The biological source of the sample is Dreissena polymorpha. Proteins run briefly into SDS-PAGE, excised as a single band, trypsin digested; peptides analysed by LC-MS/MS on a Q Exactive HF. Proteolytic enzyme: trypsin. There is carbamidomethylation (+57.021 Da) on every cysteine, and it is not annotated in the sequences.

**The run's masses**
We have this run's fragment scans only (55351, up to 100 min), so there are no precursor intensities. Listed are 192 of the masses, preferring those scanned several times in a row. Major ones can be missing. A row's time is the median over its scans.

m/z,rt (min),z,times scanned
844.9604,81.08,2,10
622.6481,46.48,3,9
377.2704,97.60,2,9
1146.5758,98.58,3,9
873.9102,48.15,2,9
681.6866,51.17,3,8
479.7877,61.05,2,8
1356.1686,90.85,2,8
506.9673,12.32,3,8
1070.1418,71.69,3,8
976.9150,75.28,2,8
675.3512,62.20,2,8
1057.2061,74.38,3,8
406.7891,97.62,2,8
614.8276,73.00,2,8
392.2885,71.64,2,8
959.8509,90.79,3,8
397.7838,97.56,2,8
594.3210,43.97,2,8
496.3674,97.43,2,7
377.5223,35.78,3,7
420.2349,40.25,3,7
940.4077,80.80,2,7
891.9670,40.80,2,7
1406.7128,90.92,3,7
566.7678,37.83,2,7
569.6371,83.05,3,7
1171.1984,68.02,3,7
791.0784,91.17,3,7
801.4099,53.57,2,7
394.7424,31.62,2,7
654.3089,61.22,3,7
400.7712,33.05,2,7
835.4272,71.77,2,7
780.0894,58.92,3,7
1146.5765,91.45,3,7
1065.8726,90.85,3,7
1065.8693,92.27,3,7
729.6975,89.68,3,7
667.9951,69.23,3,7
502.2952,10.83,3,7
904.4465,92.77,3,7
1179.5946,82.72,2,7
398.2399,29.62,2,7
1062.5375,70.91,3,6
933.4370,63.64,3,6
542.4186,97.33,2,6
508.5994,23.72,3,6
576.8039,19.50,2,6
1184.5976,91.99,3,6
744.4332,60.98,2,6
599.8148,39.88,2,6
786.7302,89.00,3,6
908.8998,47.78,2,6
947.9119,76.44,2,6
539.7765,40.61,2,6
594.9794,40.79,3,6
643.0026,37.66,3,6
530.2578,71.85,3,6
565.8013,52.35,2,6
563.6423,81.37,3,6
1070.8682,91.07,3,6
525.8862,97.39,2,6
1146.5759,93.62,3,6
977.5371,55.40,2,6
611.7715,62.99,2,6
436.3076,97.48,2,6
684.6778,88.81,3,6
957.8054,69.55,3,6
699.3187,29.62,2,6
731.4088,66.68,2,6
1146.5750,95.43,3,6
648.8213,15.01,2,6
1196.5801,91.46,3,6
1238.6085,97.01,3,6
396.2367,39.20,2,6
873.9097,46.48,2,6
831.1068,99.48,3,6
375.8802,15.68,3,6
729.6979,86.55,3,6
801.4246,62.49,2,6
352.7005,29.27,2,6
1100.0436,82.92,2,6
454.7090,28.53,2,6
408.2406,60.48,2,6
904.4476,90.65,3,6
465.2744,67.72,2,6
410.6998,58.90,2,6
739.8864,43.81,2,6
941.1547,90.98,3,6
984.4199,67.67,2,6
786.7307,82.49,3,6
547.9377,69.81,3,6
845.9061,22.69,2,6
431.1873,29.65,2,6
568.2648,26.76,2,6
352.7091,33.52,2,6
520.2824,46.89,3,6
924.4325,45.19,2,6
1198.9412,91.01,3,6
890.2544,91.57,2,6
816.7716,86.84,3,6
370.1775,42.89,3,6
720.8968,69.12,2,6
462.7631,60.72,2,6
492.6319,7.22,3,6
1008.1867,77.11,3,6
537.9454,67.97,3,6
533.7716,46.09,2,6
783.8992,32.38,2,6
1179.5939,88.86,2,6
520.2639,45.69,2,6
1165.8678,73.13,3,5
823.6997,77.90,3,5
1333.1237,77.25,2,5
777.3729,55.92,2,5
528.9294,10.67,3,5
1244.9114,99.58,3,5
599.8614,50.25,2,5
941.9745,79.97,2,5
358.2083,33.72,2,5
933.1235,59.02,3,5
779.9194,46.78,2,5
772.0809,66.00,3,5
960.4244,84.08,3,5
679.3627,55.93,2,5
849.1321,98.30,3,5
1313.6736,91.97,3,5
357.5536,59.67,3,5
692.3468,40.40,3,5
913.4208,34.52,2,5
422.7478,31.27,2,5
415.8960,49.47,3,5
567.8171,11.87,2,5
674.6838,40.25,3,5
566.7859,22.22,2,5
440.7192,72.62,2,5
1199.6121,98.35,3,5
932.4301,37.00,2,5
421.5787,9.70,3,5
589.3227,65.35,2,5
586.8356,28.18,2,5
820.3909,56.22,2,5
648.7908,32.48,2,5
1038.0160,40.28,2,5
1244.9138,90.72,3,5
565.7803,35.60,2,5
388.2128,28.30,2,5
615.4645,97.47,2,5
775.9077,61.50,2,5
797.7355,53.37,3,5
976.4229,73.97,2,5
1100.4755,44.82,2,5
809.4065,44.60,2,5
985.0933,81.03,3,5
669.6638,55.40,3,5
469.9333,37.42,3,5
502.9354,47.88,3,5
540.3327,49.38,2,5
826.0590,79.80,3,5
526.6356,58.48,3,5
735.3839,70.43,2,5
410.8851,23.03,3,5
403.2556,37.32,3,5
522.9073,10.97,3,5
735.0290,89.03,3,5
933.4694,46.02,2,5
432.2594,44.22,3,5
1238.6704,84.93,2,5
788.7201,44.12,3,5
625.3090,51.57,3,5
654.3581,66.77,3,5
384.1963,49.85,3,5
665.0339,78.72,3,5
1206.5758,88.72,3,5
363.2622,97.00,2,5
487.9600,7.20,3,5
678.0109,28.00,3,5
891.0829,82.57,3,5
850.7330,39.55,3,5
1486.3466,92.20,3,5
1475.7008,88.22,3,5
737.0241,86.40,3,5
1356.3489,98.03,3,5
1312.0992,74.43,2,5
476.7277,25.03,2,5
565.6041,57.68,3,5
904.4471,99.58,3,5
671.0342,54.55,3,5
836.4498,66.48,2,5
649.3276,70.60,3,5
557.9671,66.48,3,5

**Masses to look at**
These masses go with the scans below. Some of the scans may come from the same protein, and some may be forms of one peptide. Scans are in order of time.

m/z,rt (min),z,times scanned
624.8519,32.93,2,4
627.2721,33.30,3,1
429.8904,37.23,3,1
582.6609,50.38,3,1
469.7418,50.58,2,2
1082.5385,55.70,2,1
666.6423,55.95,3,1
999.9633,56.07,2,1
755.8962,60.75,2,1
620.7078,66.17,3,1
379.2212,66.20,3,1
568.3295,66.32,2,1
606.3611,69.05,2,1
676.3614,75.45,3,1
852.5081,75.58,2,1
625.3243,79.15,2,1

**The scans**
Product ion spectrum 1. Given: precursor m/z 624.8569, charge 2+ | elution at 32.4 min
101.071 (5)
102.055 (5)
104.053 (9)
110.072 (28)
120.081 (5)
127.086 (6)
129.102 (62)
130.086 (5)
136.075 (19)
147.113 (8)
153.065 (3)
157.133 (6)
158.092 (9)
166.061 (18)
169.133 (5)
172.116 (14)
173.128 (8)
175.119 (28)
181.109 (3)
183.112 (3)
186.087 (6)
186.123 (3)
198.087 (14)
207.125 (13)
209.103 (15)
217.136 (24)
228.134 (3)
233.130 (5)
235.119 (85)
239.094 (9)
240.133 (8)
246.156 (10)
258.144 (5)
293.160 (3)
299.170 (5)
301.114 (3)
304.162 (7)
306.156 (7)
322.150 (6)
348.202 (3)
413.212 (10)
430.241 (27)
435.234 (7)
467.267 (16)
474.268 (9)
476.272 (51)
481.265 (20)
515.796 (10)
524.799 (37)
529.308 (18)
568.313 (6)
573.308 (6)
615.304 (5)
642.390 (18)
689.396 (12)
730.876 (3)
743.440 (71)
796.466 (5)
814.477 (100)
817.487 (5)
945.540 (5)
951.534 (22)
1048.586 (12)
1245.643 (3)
Interpreted peaks: 175.12 y1 +R, 246.16 y2 +A, 430.24 y4 +PS, 529.31 y5 +V, 642.39 y6 +L, 743.44 y7 +T, 814.48 y8 +A, 951.53 y9 +H, 476.27 y9++, 1048.59 y10 +P, 524.80 y10++, 568.31 y11++ +S, 435.23 b4, 304.16 b6++ +AT, 158.09 y1-NH3, 413.21 y4-NH3, 796.47 y8-H2O, 467.27 y9-H2O++, 515.80 y10-H2O++, 183.11 b2-H2O, 173.13 a2, 181.11 int HA-CO, 207.13 int PH-CO, 209.10 int HA, 235.12 int PH, 306.16 int PHA, 322.15 int SPH, 110.07 imm. H
Best match: ISPHATLVPSAR, 0.99

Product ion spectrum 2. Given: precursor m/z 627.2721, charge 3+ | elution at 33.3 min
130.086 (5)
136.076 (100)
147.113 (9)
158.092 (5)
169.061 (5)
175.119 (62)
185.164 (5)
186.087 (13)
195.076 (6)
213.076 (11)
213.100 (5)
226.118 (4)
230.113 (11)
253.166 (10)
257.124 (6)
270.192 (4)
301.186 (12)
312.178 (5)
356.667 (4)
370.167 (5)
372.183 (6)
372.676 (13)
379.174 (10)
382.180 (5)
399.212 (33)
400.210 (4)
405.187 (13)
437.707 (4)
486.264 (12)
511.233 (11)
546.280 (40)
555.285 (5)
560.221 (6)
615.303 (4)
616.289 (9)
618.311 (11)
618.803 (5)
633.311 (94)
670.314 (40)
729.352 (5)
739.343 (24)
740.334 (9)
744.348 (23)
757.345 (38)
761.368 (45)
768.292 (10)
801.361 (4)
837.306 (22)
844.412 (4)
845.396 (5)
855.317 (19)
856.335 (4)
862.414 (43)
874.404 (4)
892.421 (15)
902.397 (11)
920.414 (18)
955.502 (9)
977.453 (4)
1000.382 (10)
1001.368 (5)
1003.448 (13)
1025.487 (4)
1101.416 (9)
Interpreted peaks: 175.12 y1 +R, 312.18 y2 +H, 399.21 y3 +S, 546.28 y4 +F, 633.31 y5 +S, 761.37 y6 +Q, 862.41 y7 +T, 1025.49 y8 +Y, 270.19 b2 +LR, 486.26 b4 +TD, 768.29 b6 +S(+79.97)D, 855.32 b7 +S, 560.22 b9++ +YT, 158.09 y1-NH3, 382.18 y3-NH3, 615.30 y5-H2O, 616.29 y5-NH3, 744.35 y6-NH3, 372.18 y6-H2O++, 372.68 y6-NH3++, 844.41 y7-H2O, 845.40 y7-NH3, 253.17 b2-NH3, 555.29 b5-H3PO4, 670.31 b6-H3PO4, 757.35 b7-H3PO4, 837.31 b7-H2O, 379.17 b7-H3PO4++, 920.41 b8-H3PO4, 1000.38 b8-H2O, 1001.37 b8-NH3, 1101.42 b9-H2O, 511.23 b9-H3PO4++, 230.11 int TQ, 136.08 imm. Y
Best match: LRTDS(+79.97)DSYTQSFSHR, 0.95

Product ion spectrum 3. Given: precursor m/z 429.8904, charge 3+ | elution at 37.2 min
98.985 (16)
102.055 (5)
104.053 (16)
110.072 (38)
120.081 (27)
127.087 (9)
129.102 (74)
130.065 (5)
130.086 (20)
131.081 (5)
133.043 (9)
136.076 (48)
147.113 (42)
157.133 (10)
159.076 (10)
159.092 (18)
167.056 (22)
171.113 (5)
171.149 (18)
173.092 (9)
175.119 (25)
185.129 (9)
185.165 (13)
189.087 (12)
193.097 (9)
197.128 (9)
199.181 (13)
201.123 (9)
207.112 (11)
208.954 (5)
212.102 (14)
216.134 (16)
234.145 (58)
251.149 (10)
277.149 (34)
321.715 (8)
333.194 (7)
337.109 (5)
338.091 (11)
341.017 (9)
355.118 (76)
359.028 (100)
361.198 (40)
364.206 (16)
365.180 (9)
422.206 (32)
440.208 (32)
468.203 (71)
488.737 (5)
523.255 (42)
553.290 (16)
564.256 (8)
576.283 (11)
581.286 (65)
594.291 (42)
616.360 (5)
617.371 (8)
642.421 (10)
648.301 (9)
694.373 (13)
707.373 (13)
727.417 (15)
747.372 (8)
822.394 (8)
Interpreted peaks: 147.11 y1 +K, 234.15 y2 +S, 422.21 y4 +GM, 523.26 y5 +T, 594.29 y6 +A, 707.37 y7 +I, 355.12 b3 +CGH, 468.20 b4 +L, 581.29 b5 +I, 694.37 b6 +I, 129.10 y1-H2O, 130.09 y1-NH3, 216.13 y2-H2O, 576.28 y6-H2O, 337.11 b3-H2O, 133.04 a1, 440.21 a4, 553.29 a5, 131.08 int TG-CO, 157.13 int IA-CO, 159.08 int TG, 173.09 int AT, 185.13 int IA, 251.15 int HL, 104.05 imm. M, 110.07 imm. H
Best match: CGHLIIATGMSK, 0.99

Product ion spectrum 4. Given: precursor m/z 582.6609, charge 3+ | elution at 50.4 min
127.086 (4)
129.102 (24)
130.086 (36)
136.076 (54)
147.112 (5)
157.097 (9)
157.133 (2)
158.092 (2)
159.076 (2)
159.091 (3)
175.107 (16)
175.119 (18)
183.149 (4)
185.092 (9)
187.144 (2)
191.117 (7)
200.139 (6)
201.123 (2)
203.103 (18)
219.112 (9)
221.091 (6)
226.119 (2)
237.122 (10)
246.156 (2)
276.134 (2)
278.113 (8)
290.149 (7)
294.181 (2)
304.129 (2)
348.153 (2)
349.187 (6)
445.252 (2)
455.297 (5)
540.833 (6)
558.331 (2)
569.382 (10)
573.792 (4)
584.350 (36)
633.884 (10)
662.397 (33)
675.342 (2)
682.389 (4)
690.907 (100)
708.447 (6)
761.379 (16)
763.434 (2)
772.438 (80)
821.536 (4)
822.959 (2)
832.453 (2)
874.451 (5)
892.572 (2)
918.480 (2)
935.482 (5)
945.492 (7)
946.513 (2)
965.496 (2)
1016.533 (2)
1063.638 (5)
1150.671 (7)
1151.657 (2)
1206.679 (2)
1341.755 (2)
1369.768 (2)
Interpreted peaks: 175.12 y1 +R, 569.38 y5, 455.30 y8++ +AIR, 540.83 y10++ +GN, 584.35 y11++ +S, 633.88 y12++ +V, 662.40 y13++ +G, 690.91 y14++ +G, 772.44 y15++ +Y, 822.96 y16++ +T, 203.10 b2 +TT, 158.09 y1-NH3, 708.45 y6-NH3, 821.54 y7-NH3, 892.57 y8-NH3, 1063.64 y10-NH3, 1150.67 y11-NH3, 682.39 y14-NH3++, 763.43 y15-H2O++, 185.09 b2-H2O, 348.15 b3-H2O, 175.11 a2, 129.10 int GV-CO, 157.10 int GV, 221.09 int YG, 278.11 int YGG, 136.08 imm. Y
Best match: TTYGGVSGNAIRPIALR, 0.99

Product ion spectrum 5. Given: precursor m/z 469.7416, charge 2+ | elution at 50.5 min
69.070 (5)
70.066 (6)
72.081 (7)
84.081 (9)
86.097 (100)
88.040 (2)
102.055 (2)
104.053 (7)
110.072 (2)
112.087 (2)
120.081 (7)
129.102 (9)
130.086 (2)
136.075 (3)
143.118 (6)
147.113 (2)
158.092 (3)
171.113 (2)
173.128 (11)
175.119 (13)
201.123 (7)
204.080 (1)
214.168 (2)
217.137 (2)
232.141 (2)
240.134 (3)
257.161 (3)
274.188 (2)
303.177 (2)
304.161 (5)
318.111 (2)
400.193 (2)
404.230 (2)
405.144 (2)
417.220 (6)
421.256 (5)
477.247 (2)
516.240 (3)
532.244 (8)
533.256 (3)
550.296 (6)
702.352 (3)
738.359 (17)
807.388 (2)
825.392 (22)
Interpreted peaks: 175.12 y1 +R, 274.19 y2 +V, 421.26 y3 +F, 550.30 y4 +E, 738.36 y6 +GM, 825.39 y7 +S, 201.12 b2 +IS, 158.09 y1-NH3, 257.16 y2-NH3, 404.23 y3-NH3, 807.39 y7-H2O, 240.13 b3-H2O, 173.13 a2, 318.11 int GME, 405.14 int SGME, 72.08 imm. V, 86.10 imm. L/I, 102.06 imm. E, 104.05 imm. M, 112.09 imm. R-NH3, 120.08 imm. F
Best match: ISGMEFVR, 0.99

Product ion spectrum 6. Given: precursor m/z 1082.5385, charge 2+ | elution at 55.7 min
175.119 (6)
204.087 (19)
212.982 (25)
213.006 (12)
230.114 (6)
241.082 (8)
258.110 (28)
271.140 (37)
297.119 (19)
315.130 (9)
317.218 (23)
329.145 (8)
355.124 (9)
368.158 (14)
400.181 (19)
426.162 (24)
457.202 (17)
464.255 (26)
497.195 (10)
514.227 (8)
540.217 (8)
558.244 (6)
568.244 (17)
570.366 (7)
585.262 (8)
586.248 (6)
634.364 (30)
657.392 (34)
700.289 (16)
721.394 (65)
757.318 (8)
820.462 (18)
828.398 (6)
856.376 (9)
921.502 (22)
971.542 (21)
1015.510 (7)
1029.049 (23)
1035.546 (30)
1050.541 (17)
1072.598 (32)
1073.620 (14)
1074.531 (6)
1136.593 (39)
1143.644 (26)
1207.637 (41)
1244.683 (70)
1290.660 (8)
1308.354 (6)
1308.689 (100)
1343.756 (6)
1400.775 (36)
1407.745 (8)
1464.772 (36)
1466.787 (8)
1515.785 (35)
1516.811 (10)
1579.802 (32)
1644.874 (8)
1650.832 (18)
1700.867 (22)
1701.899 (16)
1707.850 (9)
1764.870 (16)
Interpreted peaks: 317.22 y3 +GLK, 464.26 y4 +M(+15.99), 634.36 y6 +GL, 721.39 y7 +S, 820.46 y8 +V, 921.50 y9 +T, 1035.55 y10 +N, 1136.59 y11 +T, 1207.64 y12 +A, 1308.69 y13 +T, 1407.75 y14 +V, 1464.77 y15 +G, 1579.80 y16 +D, 1650.83 y17 +A, 1707.85 y18 +G, 1764.87 y19 +G, 271.14 b3 +AAQ, 400.18 b4 +E, 457.20 b5 +G, 514.23 b6 +G, 585.26 b7 +A, 700.29 b8 +D, 757.32 b9 +G, 856.38 b10 +V, 657.39 y7-CH4SO, 1072.60 y11-CH4SO, 1244.68 y13-CH4SO, 1290.66 y13-H2O, 1343.76 y14-CH4SO, 1400.78 y15-CH4SO, 497.20 b6-NH3, 568.24 b7-NH3, 230.11 int QE-CO, 258.11 int QE, 297.12 int QEG-H2O, 315.13 int QEG, 329.15 int AQE
Best match: AAQEGGADGVTATNTVSGLM(+15.99)GLK, 0.90

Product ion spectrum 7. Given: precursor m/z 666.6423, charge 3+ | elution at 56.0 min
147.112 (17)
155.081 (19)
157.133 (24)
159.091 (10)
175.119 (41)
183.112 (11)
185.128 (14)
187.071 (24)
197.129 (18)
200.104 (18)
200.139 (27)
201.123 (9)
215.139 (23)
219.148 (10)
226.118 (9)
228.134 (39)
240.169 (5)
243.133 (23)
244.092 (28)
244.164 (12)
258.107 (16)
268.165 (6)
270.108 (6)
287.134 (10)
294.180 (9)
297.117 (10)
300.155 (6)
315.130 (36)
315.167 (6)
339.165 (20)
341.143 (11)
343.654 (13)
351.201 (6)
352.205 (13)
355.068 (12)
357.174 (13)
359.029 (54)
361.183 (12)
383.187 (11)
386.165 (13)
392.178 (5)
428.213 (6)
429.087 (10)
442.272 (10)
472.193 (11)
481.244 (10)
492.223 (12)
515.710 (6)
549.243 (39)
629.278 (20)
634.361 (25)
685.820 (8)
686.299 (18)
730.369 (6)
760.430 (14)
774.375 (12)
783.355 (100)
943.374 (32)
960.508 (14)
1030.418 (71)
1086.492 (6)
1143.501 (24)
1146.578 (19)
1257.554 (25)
Interpreted peaks: 175.12 y1 +R, 361.18 y3 +GE, 492.22 y4 +M, 549.24 y5 +G, 686.30 y6 +H, 343.65 y6++, 783.36 y7 +P, 392.18 y7++, 943.37 y8 +C, 472.19 y8++, 1030.42 y9 +S, 515.71 y9++, 1143.50 y10 +L, 1257.55 y11 +N, 629.28 y11++, 685.82 y12++ +L, 200.10 b3 +AGA, 315.13 b4 +D, 386.17 b5 +A, 287.13 y2-NH3, 297.12 b4-H2O, 481.24 b6-H2O, 157.13 int AL-CO, 183.11 int LS-H2O, 185.13 int AL, 187.07 int AD, 200.14 int LN-CO, 201.12 int LS, 215.14 int LE-CO, 228.13 int LN, 243.13 int LE, 244.09 int GAD, 258.11 int ADA, 300.16 int DAL, 315.17 int NLS, 339.17 int ELN-H2O, 357.17 int ELN
Best match: AGADALELNLSCPHGMGER, 0.99

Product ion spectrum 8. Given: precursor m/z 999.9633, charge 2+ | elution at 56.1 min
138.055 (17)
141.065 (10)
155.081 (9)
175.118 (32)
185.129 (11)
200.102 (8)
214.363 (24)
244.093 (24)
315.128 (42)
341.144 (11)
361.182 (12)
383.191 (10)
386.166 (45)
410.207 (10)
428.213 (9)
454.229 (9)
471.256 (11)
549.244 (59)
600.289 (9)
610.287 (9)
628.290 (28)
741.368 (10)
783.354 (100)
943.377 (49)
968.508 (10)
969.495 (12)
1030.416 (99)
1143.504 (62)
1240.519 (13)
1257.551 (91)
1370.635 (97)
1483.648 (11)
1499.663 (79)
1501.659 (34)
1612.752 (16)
Interpreted peaks: 175.12 y1 +R, 361.18 y3 +GE, 549.24 y5 +GM, 783.35 y7 +PH, 943.38 y8 +C, 1030.42 y9 +S, 1143.50 y10 +L, 1257.55 y11 +N, 1370.64 y12 +L, 1499.66 y13 +E, 1612.75 y14 +L, 200.10 b3 +AGA, 315.13 b4 +D, 386.17 b5 +A, 628.29 b7 +LE, 741.37 b8 +L, 968.51 b10 +NL, 1240.52 y11-NH3, 610.29 b7-H2O, 185.13 int AL, 244.09 int GAD
Best match: AGADALELNLSCPHGMGER with an M+1 precursor, 0.99

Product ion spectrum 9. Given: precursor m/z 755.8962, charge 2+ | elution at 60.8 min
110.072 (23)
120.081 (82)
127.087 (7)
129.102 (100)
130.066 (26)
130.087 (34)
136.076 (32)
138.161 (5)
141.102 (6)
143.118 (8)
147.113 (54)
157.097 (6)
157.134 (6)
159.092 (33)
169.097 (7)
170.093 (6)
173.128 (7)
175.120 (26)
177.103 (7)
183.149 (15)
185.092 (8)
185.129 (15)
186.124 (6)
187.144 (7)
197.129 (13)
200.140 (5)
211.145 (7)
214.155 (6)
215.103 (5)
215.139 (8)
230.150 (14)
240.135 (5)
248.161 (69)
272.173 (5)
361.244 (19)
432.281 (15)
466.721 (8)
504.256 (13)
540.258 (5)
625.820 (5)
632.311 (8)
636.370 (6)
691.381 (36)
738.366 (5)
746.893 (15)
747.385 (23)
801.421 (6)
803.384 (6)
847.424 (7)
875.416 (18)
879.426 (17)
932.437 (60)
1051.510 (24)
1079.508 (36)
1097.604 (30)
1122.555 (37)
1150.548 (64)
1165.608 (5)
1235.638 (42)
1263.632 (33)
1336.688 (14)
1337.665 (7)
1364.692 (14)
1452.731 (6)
Interpreted peaks: 147.11 y1 +K, 248.16 y2 +T, 361.24 y3 +L, 432.28 y4 +A, 636.37 y6 +GF, 504.26 b4, 632.31 b5 +Q, 875.42 b7 +GW, 932.44 b8 +G, 466.72 b8++, 1079.51 b9 +F, 540.26 b9++, 1150.55 b10 +A, 1263.63 b11 +L, 1364.69 b12 +T, 129.10 y1-H2O, 130.09 y1-NH3, 230.15 y2-H2O, 1336.69 y12-H2O, 1337.67 y12-NH3, 847.42 a7, 1051.51 a9, 1122.56 a10, 1235.64 a11, 746.89 precursor-H2O++, 747.39 precursor-NH3++, 157.13 int AL-CO, 185.13 int AL, 187.14 int LT-CO, 197.13 int LT-H2O, 215.14 int LT, 120.08 imm. F, 159.09 imm. W
Best match: RAFEQGWGFALTK, 0.99

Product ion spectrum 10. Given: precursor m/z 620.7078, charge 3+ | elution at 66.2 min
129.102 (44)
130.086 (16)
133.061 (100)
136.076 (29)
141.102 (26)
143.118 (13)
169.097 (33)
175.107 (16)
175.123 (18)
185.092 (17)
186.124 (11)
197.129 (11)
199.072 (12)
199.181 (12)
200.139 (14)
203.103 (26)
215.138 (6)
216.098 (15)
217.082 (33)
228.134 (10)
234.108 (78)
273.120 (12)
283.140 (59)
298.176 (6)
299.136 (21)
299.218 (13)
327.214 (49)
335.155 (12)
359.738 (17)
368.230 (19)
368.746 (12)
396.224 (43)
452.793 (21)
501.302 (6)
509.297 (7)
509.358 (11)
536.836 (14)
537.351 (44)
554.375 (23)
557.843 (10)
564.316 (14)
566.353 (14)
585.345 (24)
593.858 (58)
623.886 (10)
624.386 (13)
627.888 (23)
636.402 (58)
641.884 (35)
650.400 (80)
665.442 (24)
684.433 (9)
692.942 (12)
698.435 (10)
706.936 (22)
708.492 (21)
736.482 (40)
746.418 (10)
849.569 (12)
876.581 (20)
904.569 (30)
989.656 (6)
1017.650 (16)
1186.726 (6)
Interpreted peaks: 133.06 y1 +N, 234.11 y2 +T, 335.16 y3 +T, 327.21 b3 +RGI, 537.35 b5 +PL, 665.44 b6 +K, 736.48 b7 +A, 368.75 b7++, 904.57 b9 +PA, 452.79 b9++, 536.84 b11++ +PA, 593.86 b12++ +N, 650.40 b13++ +L, 706.94 b14++ +I, 216.10 y2-H2O, 217.08 y2-NH3, 359.74 b7-H2O++, 585.35 b12-NH3++, 641.88 b13-NH3++, 698.44 b14-NH3++, 299.22 a3, 509.36 a5, 708.49 a7, 876.58 a9, 141.10 int AP-CO, 169.10 int AP, 175.11 int TT-CO, 185.09 int TT-H2O, 197.13 int LT-H2O, 200.14 int KA, 203.10 int TT, 215.14 int LT, 228.13 int NL, 283.14 int PAN, 368.23 int KAPA, 396.22 int PANL, 564.32 int PAPANL
Best match: RGIPLKAPAPANLILTTN, 0.99

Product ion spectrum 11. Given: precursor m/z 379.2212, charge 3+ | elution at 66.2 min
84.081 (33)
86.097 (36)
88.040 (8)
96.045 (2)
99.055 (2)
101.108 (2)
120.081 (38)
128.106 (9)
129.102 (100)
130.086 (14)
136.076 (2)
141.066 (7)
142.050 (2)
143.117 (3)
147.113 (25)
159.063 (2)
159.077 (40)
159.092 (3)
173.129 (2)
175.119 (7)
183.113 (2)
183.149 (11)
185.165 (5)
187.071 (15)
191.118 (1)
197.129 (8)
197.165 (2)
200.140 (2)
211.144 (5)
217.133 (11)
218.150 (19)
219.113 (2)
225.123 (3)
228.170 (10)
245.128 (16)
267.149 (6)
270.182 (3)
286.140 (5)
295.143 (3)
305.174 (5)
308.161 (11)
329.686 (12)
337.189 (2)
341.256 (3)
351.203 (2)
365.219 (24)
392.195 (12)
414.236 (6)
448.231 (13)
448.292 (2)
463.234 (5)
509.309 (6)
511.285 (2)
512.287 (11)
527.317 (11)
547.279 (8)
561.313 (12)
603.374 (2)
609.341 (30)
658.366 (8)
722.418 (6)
Interpreted peaks: 147.11 y1 +K, 218.15 y2 +A, 365.22 y3 +F, 183.11 y3++, 512.29 y4 +F, 609.34 y5 +P, 305.17 y5++, 722.42 y6 +I, 187.07 b2 +DA, 286.14 b3 +V, 414.24 b4 +K, 527.32 b5 +I, 129.10 y1-H2O, 130.09 y1-NH3, 200.14 y2-H2O, 509.31 b5-H2O, 88.04 a1, 159.08 a2, 183.15 int IP-CO, 191.12 int FA-CO, 211.14 int IP, 217.13 int PF-CO, 219.11 int FA, 228.17 int VK, 245.13 int PF, 267.15 int FF-CO, 295.14 int FF, 341.26 int VKI, 392.20 int PFF, 463.23 int PFFA, 84.08 imm. K-NH3, 86.10 imm. L/I, 101.11 imm. K, 120.08 imm. F
Best match: DAVKIPFFAK, 0.99

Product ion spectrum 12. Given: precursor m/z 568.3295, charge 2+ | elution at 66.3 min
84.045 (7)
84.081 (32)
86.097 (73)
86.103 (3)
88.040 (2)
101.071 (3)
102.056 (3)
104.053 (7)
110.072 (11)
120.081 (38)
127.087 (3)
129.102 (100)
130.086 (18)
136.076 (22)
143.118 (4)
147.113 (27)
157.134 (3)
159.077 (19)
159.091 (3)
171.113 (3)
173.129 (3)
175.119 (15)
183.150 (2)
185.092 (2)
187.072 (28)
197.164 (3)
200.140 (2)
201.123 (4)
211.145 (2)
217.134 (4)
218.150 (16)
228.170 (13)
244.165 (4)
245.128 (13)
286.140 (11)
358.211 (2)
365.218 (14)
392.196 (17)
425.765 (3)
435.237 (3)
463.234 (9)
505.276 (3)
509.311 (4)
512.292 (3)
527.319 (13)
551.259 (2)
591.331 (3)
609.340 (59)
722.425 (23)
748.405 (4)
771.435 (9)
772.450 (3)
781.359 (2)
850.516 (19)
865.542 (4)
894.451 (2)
The same neutral mass as scan 11, at another charge and at about the same time. Recurring here: that scan's b3, b5, y1, y2, y3, y4, y5 and y6.
Interpreted peaks: 147.11 y1 +K, 218.15 y2 +A, 365.22 y3 +F, 512.29 y4 +F, 609.34 y5 +P, 722.43 y6 +I, 850.52 y7 +K, 425.77 y7++, 187.07 b2 +DA, 286.14 b3 +V, 527.32 b5 +KI, 771.44 b7 +PF, 129.10 y1-H2O, 130.09 y1-NH3, 200.14 y2-H2O, 201.12 y2-NH3, 509.31 b5-H2O, 88.04 a1, 159.08 a2, 143.12 int AV-CO, 171.11 int AV, 183.15 int IP-CO, 211.15 int IP, 217.13 int PF-CO, 228.17 int VK, 245.13 int PF, 358.21 int IPF, 392.20 int PFF, 463.23 int PFFA, 84.08 imm. K-NH3, 86.10 imm. L/I, 120.08 imm. F
Best match: DAVKIPFFAK, 0.99

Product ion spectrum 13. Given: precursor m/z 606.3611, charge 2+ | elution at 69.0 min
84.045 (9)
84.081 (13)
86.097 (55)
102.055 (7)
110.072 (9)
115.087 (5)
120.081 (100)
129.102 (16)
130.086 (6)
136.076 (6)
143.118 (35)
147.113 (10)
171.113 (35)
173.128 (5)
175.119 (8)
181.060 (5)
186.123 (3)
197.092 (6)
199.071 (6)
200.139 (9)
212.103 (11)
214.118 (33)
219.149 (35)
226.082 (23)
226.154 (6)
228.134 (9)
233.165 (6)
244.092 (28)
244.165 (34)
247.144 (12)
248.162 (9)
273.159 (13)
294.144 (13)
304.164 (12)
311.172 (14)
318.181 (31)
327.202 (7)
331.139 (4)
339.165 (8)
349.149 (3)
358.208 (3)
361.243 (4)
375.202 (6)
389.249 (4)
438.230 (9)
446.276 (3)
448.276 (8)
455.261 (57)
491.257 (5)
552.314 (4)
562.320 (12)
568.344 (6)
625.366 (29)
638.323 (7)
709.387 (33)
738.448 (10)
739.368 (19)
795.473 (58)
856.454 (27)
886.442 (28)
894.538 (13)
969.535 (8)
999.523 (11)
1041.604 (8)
Interpreted peaks: 147.11 y1 +K, 244.17 y2 +P, 358.21 y3 +N, 455.26 y4 +P, 568.34 y5 +L, 625.37 y6 +G, 738.45 y7 +I, 795.47 y8 +G, 894.54 y9 +V, 1041.60 y10 +F, 171.11 b2 +AV, 318.18 b3 +F, 129.10 y1-H2O, 130.09 y1-NH3, 226.15 y2-H2O, 438.23 y4-NH3, 143.12 a2, 212.10 int PN, 219.15 int VF-CO, 228.13 int GIG, 247.14 int VF, 304.16 int FVG, 327.20 int VGIG, 84.08 imm. K-NH3, 86.10 imm. L/I, 120.08 imm. F
Best match: AVFVGIGLPNPK, 0.99
Likely co-fragmented peptide: ENIFFNSLTK (2+, m/z 606.82): 244.09 b2, 248.16 y2, 361.24 y3, 448.28 y4, 562.32 y5, 709.39 y6, 856.45 y7, 969.54 y8

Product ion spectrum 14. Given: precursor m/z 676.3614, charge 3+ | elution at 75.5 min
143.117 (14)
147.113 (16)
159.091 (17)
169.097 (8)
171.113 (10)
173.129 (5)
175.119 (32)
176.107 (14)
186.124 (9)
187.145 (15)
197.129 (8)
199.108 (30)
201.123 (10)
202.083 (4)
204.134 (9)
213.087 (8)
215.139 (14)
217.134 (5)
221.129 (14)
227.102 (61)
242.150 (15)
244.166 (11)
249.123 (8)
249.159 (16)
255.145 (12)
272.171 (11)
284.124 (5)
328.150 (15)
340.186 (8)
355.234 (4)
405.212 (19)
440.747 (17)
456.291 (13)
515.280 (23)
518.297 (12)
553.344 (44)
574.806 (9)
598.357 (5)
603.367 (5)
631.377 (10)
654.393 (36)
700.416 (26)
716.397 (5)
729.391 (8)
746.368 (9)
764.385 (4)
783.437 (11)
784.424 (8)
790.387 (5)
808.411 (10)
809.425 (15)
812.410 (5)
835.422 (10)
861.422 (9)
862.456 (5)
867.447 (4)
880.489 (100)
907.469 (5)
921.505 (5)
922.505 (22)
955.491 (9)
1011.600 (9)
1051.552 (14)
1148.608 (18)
Interpreted peaks: 175.12 y1 +R, 272.17 y2 +P, 456.29 y4 +AL, 553.34 y5 +P, 654.39 y6 +T, 783.44 y7 +E, 880.49 y8 +P, 440.75 y8++, 405.21 b3 +YLQ, 518.30 b4 +L, 631.38 b5 +L, 255.15 y2-NH3, 867.45 y16-NH3++, 249.16 a2, 328.15 int PET, 355.23 int LQL
Best match: YLQLLSNESVPETPALPR, 0.90

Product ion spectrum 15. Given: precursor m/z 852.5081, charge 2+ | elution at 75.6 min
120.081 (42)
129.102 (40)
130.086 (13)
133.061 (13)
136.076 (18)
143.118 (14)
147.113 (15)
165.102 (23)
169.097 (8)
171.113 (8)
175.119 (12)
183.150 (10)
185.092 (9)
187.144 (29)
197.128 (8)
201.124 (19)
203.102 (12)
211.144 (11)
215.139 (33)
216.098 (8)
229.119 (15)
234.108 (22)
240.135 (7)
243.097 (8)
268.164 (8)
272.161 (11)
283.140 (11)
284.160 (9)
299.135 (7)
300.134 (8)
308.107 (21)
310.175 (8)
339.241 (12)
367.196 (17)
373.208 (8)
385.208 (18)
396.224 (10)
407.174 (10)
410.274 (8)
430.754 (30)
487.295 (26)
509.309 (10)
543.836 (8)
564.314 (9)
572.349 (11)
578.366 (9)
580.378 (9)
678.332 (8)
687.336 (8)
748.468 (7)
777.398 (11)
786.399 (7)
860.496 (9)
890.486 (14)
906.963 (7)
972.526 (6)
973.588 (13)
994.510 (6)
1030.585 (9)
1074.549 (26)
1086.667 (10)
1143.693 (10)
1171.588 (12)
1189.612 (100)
Against scan 10, the neutral mass is about 156.10 Da lighter. Shared peaks include scan 10's y1 and y2. Moved by the same mass, divided by the ion's charge: that scan's b3 to 171.11 (b2 here), b7 to 580.38 (b6 here), b9 to 748.47 (b8 here), b13++ to 572.35 (b12++ here).
Interpreted peaks: 133.06 y1 +N, 234.11 y2 +T, 171.11 b2 +GI, 268.16 b3 +P, 580.38 b6 +LKA, 748.47 b8 +PA, 1030.59 b11 +PAN, 1143.69 b12 +L, 572.35 b12++, 216.10 y2-H2O, 143.12 a2
Best match: GIPLKAPAPANLILTTN, 0.90

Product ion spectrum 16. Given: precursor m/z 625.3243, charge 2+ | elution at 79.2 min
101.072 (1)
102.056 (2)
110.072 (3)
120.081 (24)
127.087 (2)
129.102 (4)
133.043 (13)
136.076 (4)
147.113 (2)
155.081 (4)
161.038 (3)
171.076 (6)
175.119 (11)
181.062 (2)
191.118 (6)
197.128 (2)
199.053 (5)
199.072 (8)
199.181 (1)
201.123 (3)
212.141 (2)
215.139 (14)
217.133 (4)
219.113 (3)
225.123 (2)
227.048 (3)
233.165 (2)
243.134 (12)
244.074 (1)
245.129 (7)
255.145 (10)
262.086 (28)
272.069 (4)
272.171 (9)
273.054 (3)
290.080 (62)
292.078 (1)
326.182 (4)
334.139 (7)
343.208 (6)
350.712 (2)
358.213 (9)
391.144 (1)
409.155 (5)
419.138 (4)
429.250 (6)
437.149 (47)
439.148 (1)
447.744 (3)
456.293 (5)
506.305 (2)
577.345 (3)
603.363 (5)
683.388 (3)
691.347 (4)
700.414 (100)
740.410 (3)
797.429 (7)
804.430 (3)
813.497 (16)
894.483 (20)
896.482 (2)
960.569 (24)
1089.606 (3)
Interpreted peaks: 175.12 y1 +R, 272.17 y2 +P, 343.21 y3 +A, 456.29 y4 +L, 603.36 y5 +F, 700.41 y6 +P, 350.71 y6++, 813.50 y7 +L, 960.57 y8 +F, 1089.61 y9 +E, 290.08 b2 +CE, 437.15 b3 +F, 255.15 y2-NH3, 326.18 y3-NH3, 683.39 y6-NH3, 272.07 b2-H2O, 419.14 b3-H2O, 133.04 a1, 262.09 a2, 409.16 a3, 217.13 int PF-CO, 245.13 int PF, 358.21 int FLP, 429.25 int PFLA, 102.06 imm. E, 120.08 imm. F
Best match: CEFLPFLAPR, 0.99

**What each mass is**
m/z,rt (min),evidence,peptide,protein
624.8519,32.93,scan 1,ISPHATLVPSAR,Dihydropyrimidine dehydrogenase [NADP(+)] (A0A9D4CCY5)
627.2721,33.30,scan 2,LRTDS(+79.97)DSYTQSFSHR,Phosphatidylinositol 4-kinase type 2 (A0A9D4EX97)
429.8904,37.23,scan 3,CGHLIIATGMSK,Uncharacterized protein (A0A9D4CWU0)
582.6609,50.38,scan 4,TTYGGVSGNAIRPIALR,Dihydropyrimidine dehydrogenase [NADP(+)] (A0A9D4CCY5)
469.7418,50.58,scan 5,ISGMEFVR,Dihydropyrimidine dehydrogenase [NADP(+)] (A0A9D4CCY5)
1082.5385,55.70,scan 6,AAQEGGADGVTATNTVSGLM(+15.99)GLK,Dihydropyrimidine dehydrogenase [NADP(+)] (A0A9D4CCY5)
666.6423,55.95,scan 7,AGADALELNLSCPHGMGER,Dihydropyrimidine dehydrogenase [NADP(+)] (A0A9D4CCY5)
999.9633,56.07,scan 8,AGADALELNLSCPHGMGER with an M+1 precursor,Dihydropyrimidine dehydrogenase [NADP(+)] (A0A9D4CCY5)
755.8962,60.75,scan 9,RAFEQGWGFALTK,Dihydropyrimidine dehydrogenase [NADP(+)] (A0A9D4CCY5)
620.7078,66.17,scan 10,RGIPLKAPAPANLILTTN,Dihydropyrimidine dehydrogenase [NADP(+)] (A0A9D4CCY5)
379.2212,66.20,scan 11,DAVKIPFFAK,Dihydropyrimidine dehydrogenase [NADP(+)] (A0A9D4CCY5)
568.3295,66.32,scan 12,DAVKIPFFAK,Dihydropyrimidine dehydrogenase [NADP(+)] (A0A9D4CCY5)
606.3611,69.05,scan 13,AVFVGIGLPNPK,Dihydropyrimidine dehydrogenase [NADP(+)] (A0A9D4CCY5)
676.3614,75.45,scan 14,YLQLLSNESVPETPALPR,Dihydropyrimidine dehydrogenase [NADP(+)] (A0A9D4CCY5)
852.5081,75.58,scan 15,GIPLKAPAPANLILTTN,Dihydropyrimidine dehydrogenase [NADP(+)] (A0A9D4CCY5)
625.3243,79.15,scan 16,CEFLPFLAPR,Dihydropyrimidine dehydrogenase [NADP(+)] (A0A9D4CCY5)

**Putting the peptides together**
- Scans 1, 4, 5, 6, 7, 8, 9, 10, 11, 12, 13, 14, 15 and 16: 12 peptides of Dihydropyrimidine dehydrogenase [NADP(+)] (DPMN_064055, A0A9D4CCY5). These scans cover residues 22-33, 278-289, 385-394, 403-410, 506-523, 562-574, 660-678, 700-709, 723-745, 760-776 and 1016-1033 of its 1033 residues.